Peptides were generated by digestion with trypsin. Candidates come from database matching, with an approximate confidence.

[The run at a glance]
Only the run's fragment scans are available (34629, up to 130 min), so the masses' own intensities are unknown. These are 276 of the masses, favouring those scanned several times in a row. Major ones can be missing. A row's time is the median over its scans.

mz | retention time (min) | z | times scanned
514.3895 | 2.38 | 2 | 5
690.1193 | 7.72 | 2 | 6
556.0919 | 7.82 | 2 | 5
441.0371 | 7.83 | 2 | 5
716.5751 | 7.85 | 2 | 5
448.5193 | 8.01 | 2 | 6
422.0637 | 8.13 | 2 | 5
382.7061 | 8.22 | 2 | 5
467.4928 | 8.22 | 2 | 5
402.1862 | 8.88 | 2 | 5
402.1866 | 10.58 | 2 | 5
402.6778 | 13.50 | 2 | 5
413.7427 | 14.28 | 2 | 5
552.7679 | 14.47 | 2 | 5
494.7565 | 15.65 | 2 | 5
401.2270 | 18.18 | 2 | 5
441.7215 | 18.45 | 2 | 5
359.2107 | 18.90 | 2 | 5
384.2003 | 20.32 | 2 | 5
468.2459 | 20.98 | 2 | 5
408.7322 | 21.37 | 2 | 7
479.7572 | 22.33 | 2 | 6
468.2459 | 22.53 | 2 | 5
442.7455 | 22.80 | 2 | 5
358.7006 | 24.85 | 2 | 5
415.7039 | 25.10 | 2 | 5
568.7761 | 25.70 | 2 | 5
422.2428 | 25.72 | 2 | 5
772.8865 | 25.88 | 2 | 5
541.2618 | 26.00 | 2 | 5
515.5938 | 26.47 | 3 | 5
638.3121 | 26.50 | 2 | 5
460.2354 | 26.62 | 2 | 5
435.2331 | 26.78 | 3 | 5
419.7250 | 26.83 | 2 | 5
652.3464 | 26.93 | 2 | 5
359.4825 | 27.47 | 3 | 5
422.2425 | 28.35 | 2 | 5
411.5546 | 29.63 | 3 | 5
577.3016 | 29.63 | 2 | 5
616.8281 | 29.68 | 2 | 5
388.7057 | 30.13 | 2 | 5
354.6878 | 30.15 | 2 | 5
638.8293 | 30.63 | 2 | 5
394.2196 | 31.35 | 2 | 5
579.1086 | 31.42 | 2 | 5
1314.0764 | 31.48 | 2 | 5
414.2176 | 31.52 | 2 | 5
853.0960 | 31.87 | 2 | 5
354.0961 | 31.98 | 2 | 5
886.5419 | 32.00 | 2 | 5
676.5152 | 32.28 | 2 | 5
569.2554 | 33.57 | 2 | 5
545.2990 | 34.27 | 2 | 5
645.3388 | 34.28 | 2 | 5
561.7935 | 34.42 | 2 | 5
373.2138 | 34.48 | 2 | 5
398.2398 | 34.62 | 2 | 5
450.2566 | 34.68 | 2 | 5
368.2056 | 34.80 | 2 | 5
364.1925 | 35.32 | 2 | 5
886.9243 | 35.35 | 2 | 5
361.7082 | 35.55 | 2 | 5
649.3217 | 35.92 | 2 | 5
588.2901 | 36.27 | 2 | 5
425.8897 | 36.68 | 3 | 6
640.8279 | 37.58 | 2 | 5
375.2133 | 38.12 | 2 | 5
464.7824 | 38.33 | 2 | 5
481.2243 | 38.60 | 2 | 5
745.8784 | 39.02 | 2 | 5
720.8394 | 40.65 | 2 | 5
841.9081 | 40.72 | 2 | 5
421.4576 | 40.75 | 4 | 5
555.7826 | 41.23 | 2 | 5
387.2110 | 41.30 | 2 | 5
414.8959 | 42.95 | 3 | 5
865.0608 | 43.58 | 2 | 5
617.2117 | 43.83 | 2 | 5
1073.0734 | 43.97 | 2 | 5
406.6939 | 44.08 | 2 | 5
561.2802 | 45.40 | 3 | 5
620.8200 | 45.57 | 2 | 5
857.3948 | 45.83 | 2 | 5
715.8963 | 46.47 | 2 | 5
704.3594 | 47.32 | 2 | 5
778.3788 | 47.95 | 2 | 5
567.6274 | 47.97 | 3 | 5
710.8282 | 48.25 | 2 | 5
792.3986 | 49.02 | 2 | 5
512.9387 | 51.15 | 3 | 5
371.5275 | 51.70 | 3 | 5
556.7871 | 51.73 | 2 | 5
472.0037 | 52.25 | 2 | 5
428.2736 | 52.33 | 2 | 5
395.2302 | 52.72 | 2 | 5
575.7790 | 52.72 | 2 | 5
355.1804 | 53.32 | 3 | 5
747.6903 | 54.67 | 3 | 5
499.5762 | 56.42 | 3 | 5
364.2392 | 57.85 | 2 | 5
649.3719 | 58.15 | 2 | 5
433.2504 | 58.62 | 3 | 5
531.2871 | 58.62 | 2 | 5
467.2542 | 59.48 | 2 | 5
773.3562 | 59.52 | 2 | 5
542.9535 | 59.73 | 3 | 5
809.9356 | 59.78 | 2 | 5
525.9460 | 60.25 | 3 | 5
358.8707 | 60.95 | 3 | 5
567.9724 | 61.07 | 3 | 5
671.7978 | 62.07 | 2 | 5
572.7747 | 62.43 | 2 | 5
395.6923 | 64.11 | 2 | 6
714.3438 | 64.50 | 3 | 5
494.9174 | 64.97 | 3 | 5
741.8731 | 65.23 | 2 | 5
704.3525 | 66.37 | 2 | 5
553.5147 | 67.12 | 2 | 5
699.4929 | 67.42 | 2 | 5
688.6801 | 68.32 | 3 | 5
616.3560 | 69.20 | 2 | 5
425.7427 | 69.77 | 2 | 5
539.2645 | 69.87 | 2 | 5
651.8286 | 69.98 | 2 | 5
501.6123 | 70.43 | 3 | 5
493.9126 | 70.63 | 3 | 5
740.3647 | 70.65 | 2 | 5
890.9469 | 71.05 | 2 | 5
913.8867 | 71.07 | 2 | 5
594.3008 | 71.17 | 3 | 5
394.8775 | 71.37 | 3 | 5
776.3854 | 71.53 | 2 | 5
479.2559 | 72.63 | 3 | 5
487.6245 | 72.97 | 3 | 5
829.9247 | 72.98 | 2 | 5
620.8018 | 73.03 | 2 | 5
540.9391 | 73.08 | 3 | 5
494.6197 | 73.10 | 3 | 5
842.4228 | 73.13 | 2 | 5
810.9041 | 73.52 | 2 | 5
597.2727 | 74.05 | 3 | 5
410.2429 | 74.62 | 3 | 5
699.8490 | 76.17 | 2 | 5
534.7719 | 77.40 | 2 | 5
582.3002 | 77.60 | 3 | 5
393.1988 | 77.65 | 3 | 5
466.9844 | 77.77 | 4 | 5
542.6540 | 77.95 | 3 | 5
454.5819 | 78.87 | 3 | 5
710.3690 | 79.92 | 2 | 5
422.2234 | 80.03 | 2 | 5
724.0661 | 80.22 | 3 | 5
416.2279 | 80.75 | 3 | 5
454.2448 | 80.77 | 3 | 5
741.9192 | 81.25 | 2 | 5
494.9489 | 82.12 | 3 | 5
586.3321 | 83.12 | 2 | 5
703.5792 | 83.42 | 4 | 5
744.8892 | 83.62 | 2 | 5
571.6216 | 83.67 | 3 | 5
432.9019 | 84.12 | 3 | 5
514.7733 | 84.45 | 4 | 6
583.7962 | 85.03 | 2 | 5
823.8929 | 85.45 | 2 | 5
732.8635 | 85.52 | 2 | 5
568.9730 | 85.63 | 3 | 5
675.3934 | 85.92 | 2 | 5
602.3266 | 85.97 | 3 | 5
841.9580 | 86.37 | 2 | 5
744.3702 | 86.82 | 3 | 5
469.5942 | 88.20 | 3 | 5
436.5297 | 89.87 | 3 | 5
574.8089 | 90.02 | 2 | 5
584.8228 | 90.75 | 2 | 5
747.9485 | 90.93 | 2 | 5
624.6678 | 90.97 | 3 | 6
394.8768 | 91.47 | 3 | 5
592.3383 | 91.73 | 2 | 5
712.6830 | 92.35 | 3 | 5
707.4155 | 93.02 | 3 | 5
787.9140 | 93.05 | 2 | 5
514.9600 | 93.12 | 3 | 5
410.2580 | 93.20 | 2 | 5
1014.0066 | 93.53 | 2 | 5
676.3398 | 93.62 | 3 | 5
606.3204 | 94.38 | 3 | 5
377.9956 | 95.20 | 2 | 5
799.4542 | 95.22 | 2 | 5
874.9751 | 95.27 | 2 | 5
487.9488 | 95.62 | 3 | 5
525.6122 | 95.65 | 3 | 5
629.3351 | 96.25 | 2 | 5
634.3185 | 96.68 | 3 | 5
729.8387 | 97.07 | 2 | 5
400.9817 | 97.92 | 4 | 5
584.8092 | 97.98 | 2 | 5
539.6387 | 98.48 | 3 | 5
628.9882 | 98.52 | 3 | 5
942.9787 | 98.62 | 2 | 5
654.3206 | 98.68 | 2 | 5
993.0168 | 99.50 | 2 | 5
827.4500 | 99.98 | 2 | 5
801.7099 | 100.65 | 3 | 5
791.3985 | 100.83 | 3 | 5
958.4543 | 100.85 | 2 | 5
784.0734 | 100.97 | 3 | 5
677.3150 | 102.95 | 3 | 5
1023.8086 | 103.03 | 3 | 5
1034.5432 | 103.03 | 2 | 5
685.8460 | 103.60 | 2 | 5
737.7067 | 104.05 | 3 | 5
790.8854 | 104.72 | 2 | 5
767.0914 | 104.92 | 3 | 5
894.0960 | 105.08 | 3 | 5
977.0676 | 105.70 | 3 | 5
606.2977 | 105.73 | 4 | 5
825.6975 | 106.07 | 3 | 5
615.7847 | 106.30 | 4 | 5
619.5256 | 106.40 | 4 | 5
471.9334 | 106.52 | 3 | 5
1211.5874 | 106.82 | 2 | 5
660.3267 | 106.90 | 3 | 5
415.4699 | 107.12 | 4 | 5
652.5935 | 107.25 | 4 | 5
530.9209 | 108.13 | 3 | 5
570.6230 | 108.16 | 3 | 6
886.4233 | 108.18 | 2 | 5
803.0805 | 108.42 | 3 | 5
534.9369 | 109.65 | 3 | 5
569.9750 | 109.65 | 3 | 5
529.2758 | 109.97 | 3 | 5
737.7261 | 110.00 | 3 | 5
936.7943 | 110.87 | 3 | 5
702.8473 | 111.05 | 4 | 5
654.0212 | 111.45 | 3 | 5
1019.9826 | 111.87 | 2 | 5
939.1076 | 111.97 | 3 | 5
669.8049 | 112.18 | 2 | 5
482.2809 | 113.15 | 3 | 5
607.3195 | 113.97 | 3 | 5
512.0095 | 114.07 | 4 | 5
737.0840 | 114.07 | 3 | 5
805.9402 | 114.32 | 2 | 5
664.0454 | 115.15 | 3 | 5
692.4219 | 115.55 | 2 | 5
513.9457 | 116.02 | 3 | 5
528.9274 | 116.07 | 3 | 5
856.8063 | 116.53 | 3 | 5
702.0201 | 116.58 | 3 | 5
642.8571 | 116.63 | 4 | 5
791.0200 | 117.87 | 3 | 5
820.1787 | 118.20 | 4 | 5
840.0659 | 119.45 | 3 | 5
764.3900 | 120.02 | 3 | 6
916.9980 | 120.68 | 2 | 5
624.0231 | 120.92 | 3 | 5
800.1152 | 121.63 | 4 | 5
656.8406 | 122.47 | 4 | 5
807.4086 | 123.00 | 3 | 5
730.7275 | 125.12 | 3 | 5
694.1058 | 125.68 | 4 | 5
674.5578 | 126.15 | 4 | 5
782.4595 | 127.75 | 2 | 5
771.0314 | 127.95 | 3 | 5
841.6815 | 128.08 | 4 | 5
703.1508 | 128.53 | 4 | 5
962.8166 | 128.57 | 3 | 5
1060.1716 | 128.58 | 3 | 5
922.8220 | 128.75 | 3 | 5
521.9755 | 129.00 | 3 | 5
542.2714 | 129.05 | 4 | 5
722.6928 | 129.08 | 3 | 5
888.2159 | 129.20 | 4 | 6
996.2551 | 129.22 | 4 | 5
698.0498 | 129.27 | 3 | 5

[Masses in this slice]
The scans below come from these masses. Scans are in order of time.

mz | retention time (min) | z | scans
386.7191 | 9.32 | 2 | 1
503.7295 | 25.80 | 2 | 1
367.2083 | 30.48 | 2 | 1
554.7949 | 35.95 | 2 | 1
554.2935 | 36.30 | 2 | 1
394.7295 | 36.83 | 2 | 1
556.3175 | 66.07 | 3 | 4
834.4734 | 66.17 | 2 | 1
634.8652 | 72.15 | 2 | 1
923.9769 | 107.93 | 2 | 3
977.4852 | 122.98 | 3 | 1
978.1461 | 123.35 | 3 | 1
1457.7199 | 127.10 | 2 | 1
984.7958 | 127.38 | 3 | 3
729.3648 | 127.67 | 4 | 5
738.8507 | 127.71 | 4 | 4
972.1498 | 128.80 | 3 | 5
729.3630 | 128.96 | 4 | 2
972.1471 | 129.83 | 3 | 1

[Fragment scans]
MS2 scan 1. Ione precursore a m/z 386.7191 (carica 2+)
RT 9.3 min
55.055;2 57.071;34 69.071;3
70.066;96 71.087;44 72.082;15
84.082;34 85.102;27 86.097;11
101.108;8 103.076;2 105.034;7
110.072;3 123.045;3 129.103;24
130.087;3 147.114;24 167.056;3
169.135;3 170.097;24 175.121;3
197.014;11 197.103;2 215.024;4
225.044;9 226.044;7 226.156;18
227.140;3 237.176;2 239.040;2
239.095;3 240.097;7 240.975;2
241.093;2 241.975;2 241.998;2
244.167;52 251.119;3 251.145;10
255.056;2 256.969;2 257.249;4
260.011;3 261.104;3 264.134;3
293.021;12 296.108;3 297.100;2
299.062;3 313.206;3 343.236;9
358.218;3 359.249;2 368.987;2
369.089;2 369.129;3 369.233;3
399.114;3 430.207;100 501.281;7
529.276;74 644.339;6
Candidate peptides:
1. GRTDVPK	moderate
Peaks accounted for: immonium P = 70.066, immonium V = 72.082, immonium K-NH3 = 84.082, immonium K = 101.108, y1-H2O = 129.103, y1-NH3 = 130.087, y1 = 147.114, b2-NH3 = 197.103, y2-H2O = 226.156, y2-NH3 = 227.140, y2 = 244.167, y3 = 343.236, b4 = 430.207, a5 = 501.281, b5 = 529.276

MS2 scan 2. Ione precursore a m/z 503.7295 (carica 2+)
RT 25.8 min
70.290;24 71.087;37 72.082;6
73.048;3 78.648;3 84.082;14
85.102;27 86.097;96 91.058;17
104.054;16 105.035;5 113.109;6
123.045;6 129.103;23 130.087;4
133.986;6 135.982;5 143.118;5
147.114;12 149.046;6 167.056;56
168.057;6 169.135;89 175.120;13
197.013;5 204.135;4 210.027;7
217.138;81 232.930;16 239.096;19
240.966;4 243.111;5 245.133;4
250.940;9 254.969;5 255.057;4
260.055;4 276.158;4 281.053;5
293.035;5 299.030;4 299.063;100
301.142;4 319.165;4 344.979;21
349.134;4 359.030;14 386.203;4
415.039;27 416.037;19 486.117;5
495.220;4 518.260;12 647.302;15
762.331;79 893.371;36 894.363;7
Candidate peptides:
1. LMDENQEK	very strong
Peaks accounted for: immonium K-NH3 = 84.082, immonium L/I = 86.097, immonium M = 104.054, y1-H2O = 129.103, y1-NH3 = 130.087, y1 = 147.114, a2 = 217.138, b2 = 245.133, y2 = 276.158, y3-H2O = 386.203, prec-NH3^2 = 495.220, y4 = 518.260, y5 = 647.302, y6 = 762.331, y7 = 893.371

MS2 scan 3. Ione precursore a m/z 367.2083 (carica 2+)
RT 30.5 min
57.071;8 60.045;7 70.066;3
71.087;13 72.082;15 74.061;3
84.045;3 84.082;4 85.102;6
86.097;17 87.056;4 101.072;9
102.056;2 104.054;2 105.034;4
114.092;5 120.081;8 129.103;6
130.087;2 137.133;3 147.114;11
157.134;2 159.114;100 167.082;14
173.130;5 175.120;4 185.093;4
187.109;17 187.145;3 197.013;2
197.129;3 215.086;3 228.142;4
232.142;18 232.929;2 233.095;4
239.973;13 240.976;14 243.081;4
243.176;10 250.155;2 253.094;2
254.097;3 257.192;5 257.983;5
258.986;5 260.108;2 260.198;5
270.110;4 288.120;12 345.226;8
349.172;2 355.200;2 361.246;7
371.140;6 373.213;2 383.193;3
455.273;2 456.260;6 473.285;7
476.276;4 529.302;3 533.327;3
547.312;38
Candidate peptides:
1. SVADTIK	very strong
Peaks accounted for: a1 = 60.045, immonium V = 72.082, immonium T = 74.061, immonium K-NH3 = 84.082, immonium L/I = 86.097, y1-H2O = 129.103, y1-NH3 = 130.087, y1 = 147.114, a2 = 159.114, b2 = 187.109, y2 = 260.198, internal ADT-H2O = 270.110, internal ADT = 288.120, y3 = 361.246, y4 = 476.276, y5-H2O = 529.302, y5 = 547.312

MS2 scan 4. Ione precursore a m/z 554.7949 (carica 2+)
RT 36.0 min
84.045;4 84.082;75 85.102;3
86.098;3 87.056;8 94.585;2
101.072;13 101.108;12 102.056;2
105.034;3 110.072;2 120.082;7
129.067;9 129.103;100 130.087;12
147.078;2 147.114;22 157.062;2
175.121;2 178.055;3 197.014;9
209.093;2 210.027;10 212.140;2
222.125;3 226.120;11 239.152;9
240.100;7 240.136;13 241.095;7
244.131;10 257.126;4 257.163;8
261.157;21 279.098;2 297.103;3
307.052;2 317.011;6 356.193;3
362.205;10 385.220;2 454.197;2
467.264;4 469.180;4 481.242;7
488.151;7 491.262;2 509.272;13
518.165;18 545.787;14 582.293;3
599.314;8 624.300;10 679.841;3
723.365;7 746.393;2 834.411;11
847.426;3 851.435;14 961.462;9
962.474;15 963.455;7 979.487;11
Candidate peptides:
1. KQQVDFTNK as its M+1 isotope	very strong
Peaks accounted for: immonium Q-NH3 = 84.045, immonium K-NH3 = 84.082, immonium N = 87.056, immonium Q = 101.072, a1 = 101.108, immonium F = 120.082, y1-H2O = 129.103, y1-NH3 = 130.087, y1 = 147.114, b2-H2O = 239.152, b2-NH3 = 240.136, y2-NH3 = 244.131, internal QQ = 257.126, b2 = 257.163, y2 = 261.157, internal QQV = 356.193, y3 = 362.205, b3 = 385.220, b4-NH3 = 467.264, b8^2 = 481.242, y4-H2O = 491.262, y4 = 509.272, prec-NH3^2 = 545.787, b5-NH3 = 582.293, b5 = 599.314, y5 = 624.300, y6 = 723.365, b6 = 746.393, y7-NH3 = 834.411, b7 = 847.426, y7 = 851.435, b8 = 961.462, y8-NH3 = 962.474, y8 = 979.487

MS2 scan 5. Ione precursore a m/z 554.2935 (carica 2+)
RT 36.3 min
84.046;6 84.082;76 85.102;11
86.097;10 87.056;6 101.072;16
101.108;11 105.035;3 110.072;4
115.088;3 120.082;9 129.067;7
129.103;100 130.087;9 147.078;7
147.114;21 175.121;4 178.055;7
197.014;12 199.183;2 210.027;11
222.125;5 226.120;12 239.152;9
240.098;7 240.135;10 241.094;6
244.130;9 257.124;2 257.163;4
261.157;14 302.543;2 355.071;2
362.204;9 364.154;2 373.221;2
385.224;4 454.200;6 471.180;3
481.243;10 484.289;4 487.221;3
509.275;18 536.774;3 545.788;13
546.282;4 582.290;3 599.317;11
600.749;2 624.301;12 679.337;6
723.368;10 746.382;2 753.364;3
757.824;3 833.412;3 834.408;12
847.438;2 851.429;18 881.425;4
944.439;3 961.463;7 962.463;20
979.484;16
Candidate peptides:
1. KQQVDFTNK	very strong
Peaks accounted for: immonium Q-NH3 = 84.046, immonium K-NH3 = 84.082, immonium N = 87.056, immonium Q = 101.072, a1 = 101.108, immonium F = 120.082, y1-H2O = 129.103, y1-NH3 = 130.087, y1 = 147.114, b2-H2O = 239.152, b2-NH3 = 240.135, y2-NH3 = 244.130, internal QQ = 257.124, b2 = 257.163, y2 = 261.157, y3 = 362.204, internal DFT = 364.154, b3 = 385.224, b8^2 = 481.243, b4 = 484.289, y4 = 509.275, prec-NH3^2 = 545.788, b5-NH3 = 582.290, b5 = 599.317, y5 = 624.301, y6 = 723.368, b6 = 746.382, y7-H2O = 833.412, y7-NH3 = 834.408, b7 = 847.438, y7 = 851.429, b8-NH3 = 944.439, y8-NH3 = 962.463, y8 = 979.484

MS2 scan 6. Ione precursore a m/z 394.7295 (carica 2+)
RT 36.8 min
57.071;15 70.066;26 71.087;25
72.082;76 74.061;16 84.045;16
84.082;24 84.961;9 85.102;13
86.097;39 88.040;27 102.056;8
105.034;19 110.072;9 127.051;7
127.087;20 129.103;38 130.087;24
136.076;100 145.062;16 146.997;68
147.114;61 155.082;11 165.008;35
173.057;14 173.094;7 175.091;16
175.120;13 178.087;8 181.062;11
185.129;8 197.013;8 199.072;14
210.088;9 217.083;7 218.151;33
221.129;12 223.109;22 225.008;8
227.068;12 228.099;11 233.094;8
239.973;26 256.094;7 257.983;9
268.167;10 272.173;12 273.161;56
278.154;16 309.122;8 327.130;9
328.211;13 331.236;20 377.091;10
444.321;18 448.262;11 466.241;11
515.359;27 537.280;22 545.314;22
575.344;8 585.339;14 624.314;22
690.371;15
Candidate peptides:
1. DGTAIIAK	very strong
Peaks accounted for: immonium T = 74.061, immonium K-NH3 = 84.082, immonium L/I = 86.097, a1 = 88.040, y1-H2O = 129.103, y1-NH3 = 130.087, a2 = 145.062, y1 = 147.114, b2 = 173.057, y2 = 218.151, b3-H2O = 256.094, b4-H2O = 327.130, y7-H2O^2 = 328.211, y3 = 331.236, y4 = 444.321, y5 = 515.359

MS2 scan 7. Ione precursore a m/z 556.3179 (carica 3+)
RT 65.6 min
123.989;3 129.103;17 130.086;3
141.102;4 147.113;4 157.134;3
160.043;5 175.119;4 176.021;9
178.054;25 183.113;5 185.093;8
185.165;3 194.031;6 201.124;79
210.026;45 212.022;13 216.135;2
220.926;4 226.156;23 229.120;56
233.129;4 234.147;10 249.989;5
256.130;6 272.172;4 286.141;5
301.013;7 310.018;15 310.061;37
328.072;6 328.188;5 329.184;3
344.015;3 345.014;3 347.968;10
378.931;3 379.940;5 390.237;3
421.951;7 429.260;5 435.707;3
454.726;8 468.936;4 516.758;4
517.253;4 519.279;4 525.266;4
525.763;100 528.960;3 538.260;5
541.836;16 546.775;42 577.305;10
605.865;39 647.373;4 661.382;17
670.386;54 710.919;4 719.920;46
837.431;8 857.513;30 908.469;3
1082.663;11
Candidate peptides:
1. DLVEGAPKPIKEGVSK	very strong
Peaks accounted for: y1-H2O = 129.103, y1-NH3 = 130.086, y1 = 147.113, a2 = 201.124, y2-H2O = 216.135, internal PK = 226.156, b2 = 229.120, y2 = 234.147, internal VEG = 286.141, b3 = 328.188, y4 = 390.237, y8^2 = 429.260, y5 = 519.279, y10^2 = 541.836, y12^2 = 605.865, y6 = 647.373, y13-H2O^2 = 661.382, y13^2 = 670.386, y14-H2O^2 = 710.919, y14^2 = 719.920, y8 = 857.513, y10 = 1082.663

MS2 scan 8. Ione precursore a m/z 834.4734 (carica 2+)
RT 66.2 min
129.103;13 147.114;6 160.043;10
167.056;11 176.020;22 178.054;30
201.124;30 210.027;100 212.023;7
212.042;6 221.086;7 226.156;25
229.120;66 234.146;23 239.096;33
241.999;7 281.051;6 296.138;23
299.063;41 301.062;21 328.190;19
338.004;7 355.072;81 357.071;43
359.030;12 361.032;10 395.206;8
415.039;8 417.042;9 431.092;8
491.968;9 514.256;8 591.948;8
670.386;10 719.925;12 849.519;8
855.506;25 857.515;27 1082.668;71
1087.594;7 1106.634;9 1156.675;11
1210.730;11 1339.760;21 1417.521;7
Candidate peptides:
1. DLVEGAPKPIKEGVSK as its M+1 isotope	very strong
Peaks accounted for: y1-H2O = 129.103, y1 = 147.114, a2 = 201.124, b2 = 229.120, y2 = 234.146, b3 = 328.190, b5 = 514.256, y13^2 = 670.386, y14^2 = 719.925, y8 = 857.515, y10 = 1082.668, y12 = 1210.730, y13 = 1339.760

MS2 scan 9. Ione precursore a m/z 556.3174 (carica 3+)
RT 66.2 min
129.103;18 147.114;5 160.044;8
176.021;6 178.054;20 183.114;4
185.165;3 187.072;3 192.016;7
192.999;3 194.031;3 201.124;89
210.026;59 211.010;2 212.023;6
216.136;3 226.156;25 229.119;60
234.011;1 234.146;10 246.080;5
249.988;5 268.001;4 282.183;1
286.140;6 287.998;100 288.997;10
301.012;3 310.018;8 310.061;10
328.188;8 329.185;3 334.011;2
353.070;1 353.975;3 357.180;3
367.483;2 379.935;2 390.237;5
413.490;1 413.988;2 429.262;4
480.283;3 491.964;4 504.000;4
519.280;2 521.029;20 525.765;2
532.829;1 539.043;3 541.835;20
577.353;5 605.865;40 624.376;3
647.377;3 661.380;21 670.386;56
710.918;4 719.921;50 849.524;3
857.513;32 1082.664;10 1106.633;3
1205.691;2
Same precursor as scan 7. The peaks in common include that scan's y6, y8, y8^2, y10, y10^2, y12^2, y13^2 and y14^2.
Candidate peptides:
1. DLVEGAPKPIKEGVSK	very strong
Peaks accounted for: y1-H2O = 129.103, y1 = 147.114, internal EG = 187.072, a2 = 201.124, y2-H2O = 216.136, internal PK = 226.156, b2 = 229.119, y2 = 234.146, internal VEG = 286.140, b3 = 328.188, internal VEGA = 357.180, y4 = 390.237, y8^2 = 429.262, y14^3 = 480.283, y5 = 519.280, y10-H2O^2 = 532.829, y10^2 = 541.835, y11^2 = 577.353, y12^2 = 605.865, internal PIKEGV = 624.376, y6 = 647.377, y13-H2O^2 = 661.380, y13^2 = 670.386, y14-H2O^2 = 710.918, y14^2 = 719.921, y8 = 857.513, y10 = 1082.664

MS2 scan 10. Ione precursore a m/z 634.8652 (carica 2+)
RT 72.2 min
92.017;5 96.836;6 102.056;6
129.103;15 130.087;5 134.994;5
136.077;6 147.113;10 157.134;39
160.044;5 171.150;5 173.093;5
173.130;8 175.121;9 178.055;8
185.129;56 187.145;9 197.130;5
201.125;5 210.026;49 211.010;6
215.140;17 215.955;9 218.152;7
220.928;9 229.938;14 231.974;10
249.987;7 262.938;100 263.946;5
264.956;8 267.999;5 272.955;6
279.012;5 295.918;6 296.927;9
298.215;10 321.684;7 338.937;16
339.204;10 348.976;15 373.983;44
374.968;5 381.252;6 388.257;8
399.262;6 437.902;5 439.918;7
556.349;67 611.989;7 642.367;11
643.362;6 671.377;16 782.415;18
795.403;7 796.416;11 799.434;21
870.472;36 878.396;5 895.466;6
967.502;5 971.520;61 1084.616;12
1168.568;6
Candidate peptides:
1. ALITAQDPAGLAK	very strong
Peaks accounted for: y1-H2O = 129.103, y1-NH3 = 130.087, y1 = 147.113, a2 = 157.134, internal TA = 173.093, b2 = 185.129, internal IT-CO = 187.145, internal IT-H2O = 197.130, y2-NH3 = 201.125, internal IT = 215.140, y2 = 218.152, b3 = 298.215, internal PAGL = 339.204, b4-H2O = 381.252, y4 = 388.257, b4 = 399.262, y6 = 556.349, y7 = 671.377, y8-NH3 = 782.415, y8 = 799.434, y9 = 870.472, y10 = 971.520, y11 = 1084.616

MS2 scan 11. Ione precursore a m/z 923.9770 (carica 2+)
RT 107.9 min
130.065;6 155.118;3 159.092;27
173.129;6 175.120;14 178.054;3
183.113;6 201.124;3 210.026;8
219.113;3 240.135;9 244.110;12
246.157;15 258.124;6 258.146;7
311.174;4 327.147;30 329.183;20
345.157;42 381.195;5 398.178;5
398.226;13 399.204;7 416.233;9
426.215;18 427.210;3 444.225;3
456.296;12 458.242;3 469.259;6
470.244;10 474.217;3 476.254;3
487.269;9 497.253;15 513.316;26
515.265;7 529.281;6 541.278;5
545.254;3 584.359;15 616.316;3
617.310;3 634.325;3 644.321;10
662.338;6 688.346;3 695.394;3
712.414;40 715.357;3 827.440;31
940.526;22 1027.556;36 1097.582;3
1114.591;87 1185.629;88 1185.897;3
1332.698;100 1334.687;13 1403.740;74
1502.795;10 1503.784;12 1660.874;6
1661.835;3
Candidate peptides:
1. WGTVAFASSLDQAGPIAR	very strong
Peaks accounted for: immonium W = 159.092, internal TV-CO = 173.129, y1 = 175.120, internal TV-H2O = 183.113, internal TV = 201.124, internal AF = 219.113, internal GTV-H2O = 240.135, b2 = 244.110, y2 = 246.157, internal GTV = 258.146, b3-H2O = 327.147, internal GTVA = 329.183, b3 = 345.157, a4 = 416.233, b4-H2O = 426.215, b4 = 444.225, y4 = 456.296, a5 = 487.269, b5-H2O = 497.253, y5 = 513.316, b5 = 515.265, y6 = 584.359, b6-H2O = 644.321, b6 = 662.338, y7-NH3 = 695.394, y7 = 712.414, b7-H2O = 715.357, y8 = 827.440, y9 = 940.526, y10 = 1027.556, y11 = 1114.591, y12 = 1185.629, y13 = 1332.698, y14 = 1403.740, y15 = 1502.795, y17 = 1660.874

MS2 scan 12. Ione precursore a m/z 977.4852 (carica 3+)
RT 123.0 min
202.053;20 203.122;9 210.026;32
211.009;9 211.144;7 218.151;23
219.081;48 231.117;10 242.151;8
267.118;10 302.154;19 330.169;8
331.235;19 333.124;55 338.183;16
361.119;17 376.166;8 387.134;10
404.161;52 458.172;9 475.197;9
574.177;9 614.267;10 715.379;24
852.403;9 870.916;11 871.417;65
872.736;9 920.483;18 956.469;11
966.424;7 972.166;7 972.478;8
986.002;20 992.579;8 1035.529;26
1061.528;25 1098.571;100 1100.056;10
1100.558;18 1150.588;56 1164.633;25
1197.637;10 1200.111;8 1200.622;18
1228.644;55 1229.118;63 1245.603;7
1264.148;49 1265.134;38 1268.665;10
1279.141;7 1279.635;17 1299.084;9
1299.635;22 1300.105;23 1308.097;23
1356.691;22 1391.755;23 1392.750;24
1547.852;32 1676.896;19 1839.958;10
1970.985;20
Candidate peptides:
1. AM[Oxidation]NAAGVTEVMYEGVNIGDKDFSALIAK	very strong
Peaks accounted for: internal VM-CO = 203.122, y2 = 218.151, b2 = 219.081, internal VM = 231.117, internal VTE = 330.169, y3 = 331.235, b3 = 333.124, a4 = 376.166, b4-NH3 = 387.134, b4 = 404.161, b5-NH3 = 458.172, b5 = 475.197, b7-NH3 = 614.267, y17^2 = 920.483, y18^2 = 986.002, y9 = 992.579, y19^2 = 1035.529, y20^2 = 1100.056, y20^2 13C = 1100.558, y21^2 = 1150.588, y11 = 1164.633, y22^2 = 1200.111, y22^2 13C = 1200.622, y23^2 = 1228.644, y24^2 = 1264.148, y26^2 = 1356.691, y13 = 1391.755, y13 13C = 1392.750, y15 = 1547.852, y16 = 1676.896, y17 = 1839.958, y18 = 1970.985

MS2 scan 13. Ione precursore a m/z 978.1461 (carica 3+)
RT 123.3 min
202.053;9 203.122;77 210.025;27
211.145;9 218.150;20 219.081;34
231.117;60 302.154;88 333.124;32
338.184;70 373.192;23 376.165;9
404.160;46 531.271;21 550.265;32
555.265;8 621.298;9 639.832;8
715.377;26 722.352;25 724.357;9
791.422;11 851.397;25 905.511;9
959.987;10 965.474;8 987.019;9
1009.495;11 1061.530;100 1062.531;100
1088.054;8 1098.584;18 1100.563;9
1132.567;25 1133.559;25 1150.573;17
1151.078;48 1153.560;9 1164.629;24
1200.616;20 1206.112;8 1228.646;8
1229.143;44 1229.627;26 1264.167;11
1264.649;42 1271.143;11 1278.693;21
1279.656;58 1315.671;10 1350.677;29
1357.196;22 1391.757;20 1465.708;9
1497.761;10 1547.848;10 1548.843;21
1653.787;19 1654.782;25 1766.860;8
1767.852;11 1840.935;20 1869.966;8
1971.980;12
Candidate peptides:
1. AM[Oxidation]NAAGVTEVMYEGVN[Deamidated]IGDKDFSALIAK as its M+1 isotope	strong
Peaks accounted for: y2 = 218.150, b2 = 219.081, b3 = 333.124, a4 = 376.165, b4 = 404.160, y20^2 = 1100.563, y21^2 = 1151.078, y11 = 1164.629, y22^2 = 1200.616, y24^2 = 1264.649, y26^2 = 1357.196, y15 = 1548.843, y17 = 1840.935, y18 = 1971.980

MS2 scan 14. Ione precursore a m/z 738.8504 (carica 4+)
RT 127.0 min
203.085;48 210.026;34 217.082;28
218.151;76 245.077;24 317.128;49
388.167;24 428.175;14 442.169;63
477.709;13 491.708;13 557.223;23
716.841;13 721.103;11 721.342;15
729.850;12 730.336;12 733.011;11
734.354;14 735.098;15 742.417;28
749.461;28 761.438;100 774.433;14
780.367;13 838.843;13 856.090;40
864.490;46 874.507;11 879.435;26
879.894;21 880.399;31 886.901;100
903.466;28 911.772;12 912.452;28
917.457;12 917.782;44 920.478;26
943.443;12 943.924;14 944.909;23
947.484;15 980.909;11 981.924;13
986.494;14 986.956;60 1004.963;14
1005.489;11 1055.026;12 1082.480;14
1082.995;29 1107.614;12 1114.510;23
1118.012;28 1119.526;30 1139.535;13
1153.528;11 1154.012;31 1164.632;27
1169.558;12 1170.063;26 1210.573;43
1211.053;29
Candidate peptides:
1. AMNAAGVTEVMYEGVNIGDKDFSALIAK, carrying a calcium ion in place of two protons (+37.947 Da) at an undetermined site	weak
Peaks accounted for: b2 = 203.085, y2 = 218.151, b3 = 317.128, b4 = 388.167, prec-H2O^4 = 734.354, y7 = 749.461, y15^2 = 774.433, y8 = 864.490, y25^3 = 879.435, y26^3 = 917.457, y17^2 = 920.478, y10 = 1107.614, y11 = 1164.632, y21^2 = 1169.558, y21^2 13C = 1170.063, y22-NH3^2 = 1210.573

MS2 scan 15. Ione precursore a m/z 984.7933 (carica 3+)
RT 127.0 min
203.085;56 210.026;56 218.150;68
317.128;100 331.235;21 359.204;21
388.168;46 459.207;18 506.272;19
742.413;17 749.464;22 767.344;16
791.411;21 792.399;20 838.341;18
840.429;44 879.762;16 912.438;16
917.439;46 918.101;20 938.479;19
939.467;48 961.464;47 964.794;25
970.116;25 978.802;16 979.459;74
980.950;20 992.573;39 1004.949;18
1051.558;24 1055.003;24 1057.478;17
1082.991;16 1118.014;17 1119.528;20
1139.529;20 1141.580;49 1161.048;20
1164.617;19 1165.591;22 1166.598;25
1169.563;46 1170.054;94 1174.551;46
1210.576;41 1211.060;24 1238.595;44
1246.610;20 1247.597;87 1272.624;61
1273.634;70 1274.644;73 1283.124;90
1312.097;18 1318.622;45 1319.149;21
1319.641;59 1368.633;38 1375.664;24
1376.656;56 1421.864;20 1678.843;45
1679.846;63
Candidate peptides:
1. AMNAAGVTEVMYEGVNIGDKDFSALIAK with a calcium ion in place of two protons (+37.947 Da); the site is not settled	weak
Peaks accounted for: b2 = 203.085, y2 = 218.150, b3 = 317.128, y3 = 331.235, b4 = 388.168, b5 = 459.207, y7 = 749.464, y26^3 = 917.439, y17^2 = 939.467, prec-H2O^3 = 978.802, y9 = 992.573, b11-H2O = 1057.478, y21-NH3^2 = 1161.048, y11 = 1164.617, y21^2 = 1169.563, y22-NH3^2 = 1210.576, y23-H2O^2 = 1238.595, y23^2 = 1247.597, y24^2 = 1283.124, y25^2 = 1318.622, y26^2 = 1375.664

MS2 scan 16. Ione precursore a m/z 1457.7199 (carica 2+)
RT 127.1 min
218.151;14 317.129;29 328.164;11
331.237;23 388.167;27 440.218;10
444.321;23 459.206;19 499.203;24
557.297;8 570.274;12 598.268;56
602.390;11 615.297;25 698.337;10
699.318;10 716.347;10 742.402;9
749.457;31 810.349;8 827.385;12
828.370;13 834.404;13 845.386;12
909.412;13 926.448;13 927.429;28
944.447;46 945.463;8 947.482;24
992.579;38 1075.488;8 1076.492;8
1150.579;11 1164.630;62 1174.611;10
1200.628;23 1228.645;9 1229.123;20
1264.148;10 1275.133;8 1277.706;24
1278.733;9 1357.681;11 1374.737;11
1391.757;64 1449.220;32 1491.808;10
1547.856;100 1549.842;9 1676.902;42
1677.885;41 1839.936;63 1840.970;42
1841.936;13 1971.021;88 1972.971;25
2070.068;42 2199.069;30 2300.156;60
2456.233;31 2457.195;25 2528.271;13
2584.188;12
Relative to scan 12, the neutral mass is about 16.01 Da lighter. Shared peaks include that scan's y13, y15, y16, y17, y18, y21^2, y23^2 and y24^2.
Candidate peptides:
1. AMNAAGVTEVMYEGVNIGDKDFSALIAK	very strong
Peaks accounted for: y2 = 218.151, b3 = 317.129, y3 = 331.237, b4 = 388.167, y4 = 444.321, b5 = 459.206, b6-NH3 = 499.203, b7-NH3 = 598.268, y6 = 602.390, b7 = 615.297, b8-H2O = 698.337, b8-NH3 = 699.318, b8 = 716.347, y7 = 749.457, b9-H2O = 827.385, b9-NH3 = 828.370, b9 = 845.386, b10-H2O = 926.448, b10-NH3 = 927.429, b10 = 944.447, y9 = 992.579, b11 = 1075.488, b11 13C = 1076.492, y21^2 = 1150.579, y11 = 1164.630, y23^2 = 1228.645, y24^2 = 1264.148, y12 = 1277.706, y13-NH3 = 1374.737, y13 = 1391.757, prec-NH3^2 = 1449.220, y15 = 1547.856, y16 = 1676.902, y17 = 1839.936, y18 = 1971.021, y19 = 2070.068, y20 = 2199.069, y21 = 2300.156, y23 = 2456.233, b25 = 2584.188

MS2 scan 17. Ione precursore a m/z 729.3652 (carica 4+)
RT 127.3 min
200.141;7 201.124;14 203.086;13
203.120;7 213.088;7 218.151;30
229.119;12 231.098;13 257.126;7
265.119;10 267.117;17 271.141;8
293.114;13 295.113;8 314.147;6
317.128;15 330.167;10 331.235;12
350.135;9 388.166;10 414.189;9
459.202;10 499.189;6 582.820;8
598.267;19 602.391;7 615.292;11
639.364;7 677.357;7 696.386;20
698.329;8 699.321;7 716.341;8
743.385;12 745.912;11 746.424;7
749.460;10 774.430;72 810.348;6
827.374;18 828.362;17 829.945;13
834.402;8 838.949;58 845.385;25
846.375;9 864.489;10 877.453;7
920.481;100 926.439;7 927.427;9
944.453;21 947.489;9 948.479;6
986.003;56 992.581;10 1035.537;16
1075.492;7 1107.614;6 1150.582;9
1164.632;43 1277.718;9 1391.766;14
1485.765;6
The same neutral mass as scan 16, at another charge and at about the same time. The peaks in common include that scan's y3, y6, y7, y9, y11, y12, y13 and y21^2.
Candidate peptides:
1. AMNAAGVTEVMYEGVNIGDKDFSALIAK	very strong
Peaks accounted for: y2-H2O = 200.141, y2-NH3 = 201.124, b2 = 203.086, internal TE-H2O = 213.088, y2 = 218.151, internal EV = 229.119, internal TE = 231.098, internal NAA = 257.126, internal YE-CO = 265.119, internal MY-CO = 267.117, internal GVN = 271.141, internal YE = 293.114, internal MY = 295.113, internal NAAG = 314.147, b3 = 317.128, internal VTE = 330.167, y3 = 331.235, internal YEG = 350.135, b4 = 388.166, b5 = 459.202, y11^2 = 582.820, b7-NH3 = 598.267, y6 = 602.391, b7 = 615.292, y12^2 = 639.364, y13^2 = 696.386, b8-H2O = 698.329, b8-NH3 = 699.321, b8 = 716.341, y14^2 = 745.912, y7 = 749.460, y15^2 = 774.430, b9-H2O = 827.374, b9-NH3 = 828.362, y16-H2O^2 = 829.945, y16^2 = 838.949, b9 = 845.385, y8 = 864.489, y17^2 = 920.481, b10-H2O = 926.439, b10-NH3 = 927.427, b10 = 944.453, y27^3 = 948.479, y18^2 = 986.003, y9 = 992.581, y19^2 = 1035.537, b11 = 1075.492, y10 = 1107.614, y21^2 = 1150.582, y11 = 1164.632, y12 = 1277.718, y13 = 1391.766

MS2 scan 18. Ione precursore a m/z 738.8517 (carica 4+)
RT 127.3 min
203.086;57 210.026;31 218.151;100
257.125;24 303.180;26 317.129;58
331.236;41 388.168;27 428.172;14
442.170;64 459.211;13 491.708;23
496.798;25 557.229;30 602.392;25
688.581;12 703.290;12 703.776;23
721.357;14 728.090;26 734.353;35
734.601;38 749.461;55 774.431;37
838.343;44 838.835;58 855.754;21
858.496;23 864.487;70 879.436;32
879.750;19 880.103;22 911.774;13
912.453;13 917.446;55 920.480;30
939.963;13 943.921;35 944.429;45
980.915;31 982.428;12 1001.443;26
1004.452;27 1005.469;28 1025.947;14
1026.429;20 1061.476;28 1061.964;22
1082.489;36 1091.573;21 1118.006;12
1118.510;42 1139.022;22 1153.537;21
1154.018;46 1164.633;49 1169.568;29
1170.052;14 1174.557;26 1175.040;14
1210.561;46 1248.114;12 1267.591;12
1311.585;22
Relative to scan 17, this peptide measures about 37.95 Da heavier. Recurring here: that scan's y2, y3, y6, y7, y8, y11, y15^2 and y17^2. Moved by the same mass, divided by the ion's charge: scan 17's y21^2 to 1169.568.
Candidate peptides:
1. AMNAAGVTEVMYEGVNIGDKDFSALIAK plus a potassium ion in place of a proton (+37.956 Da), site not determined	strong
Peaks accounted for: b2 = 203.086, y2 = 218.151, internal NAA = 257.125, b3 = 317.129, y3 = 331.236, b4 = 388.168, y9^2 = 496.798, y6 = 602.392, prec-H2O^4 = 734.353, prec-NH3^4 = 734.601, y7 = 749.461, y15^2 = 774.431, y24^3 = 855.754, y8 = 864.487, y25^3 = 879.436, y26^3 = 917.446, y17^2 = 920.480, y11 = 1164.633, y21^2 = 1169.568, b25^2 = 1311.585

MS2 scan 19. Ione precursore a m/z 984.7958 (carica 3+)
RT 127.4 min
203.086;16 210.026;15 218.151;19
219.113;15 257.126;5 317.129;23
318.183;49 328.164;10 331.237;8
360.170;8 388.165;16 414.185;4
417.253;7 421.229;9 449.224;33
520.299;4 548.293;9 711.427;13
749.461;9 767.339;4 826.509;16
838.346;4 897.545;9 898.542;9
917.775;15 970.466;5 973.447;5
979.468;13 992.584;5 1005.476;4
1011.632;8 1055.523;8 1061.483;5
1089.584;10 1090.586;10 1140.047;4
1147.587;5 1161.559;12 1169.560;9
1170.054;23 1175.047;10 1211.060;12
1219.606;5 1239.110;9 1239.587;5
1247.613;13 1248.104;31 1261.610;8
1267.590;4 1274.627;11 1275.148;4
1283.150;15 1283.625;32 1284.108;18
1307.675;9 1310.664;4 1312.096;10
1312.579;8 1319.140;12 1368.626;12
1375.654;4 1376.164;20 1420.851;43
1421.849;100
Candidate peptides:
1. AMNAAGVTEVMYEGVNIGDKDFSALIAK plus a calcium ion in place of two protons (+37.947 Da), site not determined	weak
Peaks accounted for: b2 = 203.086, y2 = 218.151, b3 = 317.129, y3 = 331.237, a4 = 360.170, b4 = 388.165, y7 = 749.461, y9 = 992.584, y10-NH3 = 1090.586, y21^2 = 1169.560, y21^2 13C = 1170.054, y23^2 = 1247.613, y23^2 13C = 1248.104, y26^2 = 1375.654

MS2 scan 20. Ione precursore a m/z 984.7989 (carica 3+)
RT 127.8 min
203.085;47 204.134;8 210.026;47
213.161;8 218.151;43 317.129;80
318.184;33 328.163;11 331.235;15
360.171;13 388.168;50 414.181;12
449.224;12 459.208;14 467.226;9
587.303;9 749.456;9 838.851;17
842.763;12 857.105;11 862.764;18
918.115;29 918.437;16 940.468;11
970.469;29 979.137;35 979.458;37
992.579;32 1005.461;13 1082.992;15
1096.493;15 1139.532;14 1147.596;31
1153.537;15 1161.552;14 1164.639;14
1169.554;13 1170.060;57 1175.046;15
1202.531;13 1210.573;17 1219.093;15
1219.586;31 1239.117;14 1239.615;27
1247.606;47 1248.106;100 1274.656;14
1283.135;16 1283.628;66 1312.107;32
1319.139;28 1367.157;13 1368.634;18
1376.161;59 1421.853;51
Candidate peptides:
1. AMNAAGVTEVMYEGVNIGDKDFSALIAK, carrying a calcium ion in place of two protons (+37.947 Da) at an undetermined site	weak
Peaks accounted for: b2 = 203.085, y2 = 218.151, b3 = 317.129, y3 = 331.235, a4 = 360.171, b4 = 388.168, b5 = 459.208, y7 = 749.456, prec-NH3^3 = 979.137, y9 = 992.579, y11-NH3 = 1147.596, y11 = 1164.639, y21^2 = 1169.554, y22-NH3^2 = 1210.573, y22^2 = 1219.093, y22^2 13C = 1219.586, y23^2 = 1247.606, y23^2 13C = 1248.106, y24^2 = 1283.135, y26-NH3^2 = 1367.157

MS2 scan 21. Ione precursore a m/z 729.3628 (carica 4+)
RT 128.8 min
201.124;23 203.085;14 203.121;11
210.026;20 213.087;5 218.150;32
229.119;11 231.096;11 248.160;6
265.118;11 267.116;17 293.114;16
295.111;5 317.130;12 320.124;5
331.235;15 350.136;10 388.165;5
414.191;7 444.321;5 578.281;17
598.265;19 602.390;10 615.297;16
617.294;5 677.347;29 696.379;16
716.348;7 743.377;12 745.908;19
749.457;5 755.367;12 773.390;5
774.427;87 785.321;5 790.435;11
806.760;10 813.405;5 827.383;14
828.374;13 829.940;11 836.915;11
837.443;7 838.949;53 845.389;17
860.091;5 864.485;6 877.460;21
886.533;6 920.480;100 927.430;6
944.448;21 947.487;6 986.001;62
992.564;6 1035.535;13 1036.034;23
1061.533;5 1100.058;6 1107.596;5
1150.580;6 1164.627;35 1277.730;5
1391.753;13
Same neutral mass as scan 16, at another charge, but 2 min later. The peaks in common include that scan's y3, y4, y6, y7, y11, y12, y13 and y21^2.
Candidate peptides:
1. AMNAAGVTEVMYEGVNIGDKDFSALIAK	very strong
Peaks accounted for: y2-NH3 = 201.124, b2 = 203.085, internal TE-H2O = 213.087, y2 = 218.150, internal EV = 229.119, internal TE = 231.096, internal YE-CO = 265.118, internal MY-CO = 267.116, internal YE = 293.114, internal MY = 295.111, b3 = 317.130, y3 = 331.235, internal YEG = 350.136, b4 = 388.165, y4 = 444.321, b7-NH3 = 598.265, y6 = 602.390, b7 = 615.297, y13^2 = 696.379, b8 = 716.348, y14^2 = 745.908, y7 = 749.457, y15^2 = 774.427, b9-H2O = 827.383, y16-H2O^2 = 829.940, y16^2 = 838.949, b9 = 845.389, y8 = 864.485, y17^2 = 920.480, b10-NH3 = 927.430, b10 = 944.448, y18^2 = 986.001, y19^2 = 1035.535, y19^2 13C = 1036.034, y20^2 = 1100.058, y10 = 1107.596, y21^2 = 1150.580, y11 = 1164.627, y12 = 1277.730, y13 = 1391.753

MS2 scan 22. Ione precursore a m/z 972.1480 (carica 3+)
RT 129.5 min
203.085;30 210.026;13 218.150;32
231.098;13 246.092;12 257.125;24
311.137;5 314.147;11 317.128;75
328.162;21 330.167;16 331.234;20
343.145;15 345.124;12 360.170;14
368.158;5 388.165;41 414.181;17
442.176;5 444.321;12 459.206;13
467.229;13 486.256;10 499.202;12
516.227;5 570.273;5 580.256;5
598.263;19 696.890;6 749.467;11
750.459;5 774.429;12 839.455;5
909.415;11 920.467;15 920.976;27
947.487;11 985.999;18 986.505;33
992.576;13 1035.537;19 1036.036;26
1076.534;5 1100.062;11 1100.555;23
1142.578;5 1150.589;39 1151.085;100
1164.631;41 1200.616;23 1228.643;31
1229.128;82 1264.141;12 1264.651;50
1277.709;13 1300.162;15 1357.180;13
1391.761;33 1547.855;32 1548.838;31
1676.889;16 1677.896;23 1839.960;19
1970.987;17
Same neutral mass as scan 21, at another charge. Shared peaks include scan 21's y12, y13, y15^2, y17^2, y18^2, y19^2, y20^2 and y21^2.
Candidate peptides:
1. AMNAAGVTEVMYEGVNIGDKDFSALIAK	very strong
Peaks accounted for: b2 = 203.085, y2 = 218.150, internal TE = 231.098, internal MN = 246.092, internal NAA = 257.125, internal NAAG = 314.147, b3 = 317.128, internal VTE = 330.167, y3 = 331.234, a4 = 360.170, b4 = 388.165, b5-NH3 = 442.176, y4 = 444.321, b5 = 459.206, b6-NH3 = 499.202, b6 = 516.227, b7-NH3 = 598.263, y7 = 749.467, y15^2 = 774.429, y17^2 = 920.467, y17^2 13C = 920.976, y18^2 = 985.999, y18^2 13C = 986.505, y9 = 992.576, y19^2 = 1035.537, y19^2 13C = 1036.036, y20^2 = 1100.062, y20^2 13C = 1100.555, y21^2 = 1150.589, y21^2 13C = 1151.085, y11 = 1164.631, y23^2 = 1228.643, y24^2 = 1264.141, y12 = 1277.709, y13 = 1391.761, y15 = 1547.855, y16 = 1676.889, y16 13C = 1677.896, y17 = 1839.960, y18 = 1970.987

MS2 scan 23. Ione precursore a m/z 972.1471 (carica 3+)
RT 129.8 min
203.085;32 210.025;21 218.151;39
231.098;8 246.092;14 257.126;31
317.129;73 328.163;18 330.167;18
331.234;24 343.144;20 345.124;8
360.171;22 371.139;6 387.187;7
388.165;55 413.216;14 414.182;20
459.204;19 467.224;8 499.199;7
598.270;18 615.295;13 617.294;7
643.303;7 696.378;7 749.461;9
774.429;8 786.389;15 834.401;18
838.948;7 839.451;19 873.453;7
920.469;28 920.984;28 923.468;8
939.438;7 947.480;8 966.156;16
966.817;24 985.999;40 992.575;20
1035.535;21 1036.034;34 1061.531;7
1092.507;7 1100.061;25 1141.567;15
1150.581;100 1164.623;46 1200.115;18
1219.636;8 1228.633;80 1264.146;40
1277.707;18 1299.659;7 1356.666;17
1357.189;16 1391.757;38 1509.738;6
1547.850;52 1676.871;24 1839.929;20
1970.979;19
The same neutral mass as scan 21, in a different charge state. Shared peaks include that scan's y13^2, y15^2, y16^2, y17^2, y18^2, y19^2, y20^2 and y21^2.
Candidate peptides:
1. AMNAAGVTEVMYEGVNIGDKDFSALIAK	very strong
Peaks accounted for: b2 = 203.085, y2 = 218.151, internal TE = 231.098, internal MN = 246.092, internal NAA = 257.126, b3 = 317.129, internal VTE = 330.167, y3 = 331.234, a4 = 360.171, b4-NH3 = 371.139, internal GVTE = 387.187, b4 = 388.165, b5 = 459.204, b6-NH3 = 499.199, b7-NH3 = 598.270, b7 = 615.295, y13^2 = 696.378, y7 = 749.461, y15^2 = 774.429, y16^2 = 838.948, y17^2 = 920.469, prec-H2O^3 = 966.156, y18^2 = 985.999, y9 = 992.575, y19^2 = 1035.535, y19^2 13C = 1036.034, y20^2 = 1100.061, y21-H2O^2 = 1141.567, y21^2 = 1150.581, y11 = 1164.623, y22^2 = 1200.115, y23-H2O^2 = 1219.636, y23^2 = 1228.633, y24^2 = 1264.146, y12 = 1277.707, y25^2 = 1299.659, y26^2 = 1356.666, y13 = 1391.757, y15 = 1547.850, y16 = 1676.871, y17 = 1839.929, y18 = 1970.979

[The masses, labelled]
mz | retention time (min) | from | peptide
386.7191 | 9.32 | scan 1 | GRTDVPK (uncertain)
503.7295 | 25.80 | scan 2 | LMDENQEK
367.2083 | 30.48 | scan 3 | SVADTIK
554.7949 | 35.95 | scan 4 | KQQVDFTNK as its M+1 isotope
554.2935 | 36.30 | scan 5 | KQQVDFTNK
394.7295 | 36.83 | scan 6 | DGTAIIAK
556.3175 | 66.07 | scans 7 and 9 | DLVEGAPKPIKEGVSK
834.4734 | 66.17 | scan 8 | DLVEGAPKPIKEGVSK as its M+1 isotope
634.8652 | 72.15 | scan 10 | ALITAQDPAGLAK
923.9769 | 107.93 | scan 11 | WGTVAFASSLDQAGPIAR
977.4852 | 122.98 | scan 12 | AM[Oxidation]NAAGVTEVMYEGVNIGDKDFSALIAK
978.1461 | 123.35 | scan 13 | AM[Oxidation]NAAGVTEVMYEGVN[Deamidated]IGDKDFSALIAK as its M+1 isotope
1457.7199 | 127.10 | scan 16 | AMNAAGVTEVMYEGVNIGDKDFSALIAK
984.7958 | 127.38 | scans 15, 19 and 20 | AMNAAGVTEVMYEGVNIGDKDFSALIAK + a calcium ion in place of two protons (+37.947 Da) (site open) (only a guess)
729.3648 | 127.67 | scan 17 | AMNAAGVTEVMYEGVNIGDKDFSALIAK
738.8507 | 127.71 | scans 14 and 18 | AMNAAGVTEVMYEGVNIGDKDFSALIAK with a potassium ion in place of a proton (+37.956 Da); the site is not settled
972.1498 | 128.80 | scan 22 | AMNAAGVTEVMYEGVNIGDKDFSALIAK
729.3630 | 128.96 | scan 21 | AMNAAGVTEVMYEGVNIGDKDFSALIAK
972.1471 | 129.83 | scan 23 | AMNAAGVTEVMYEGVNIGDKDFSALIAK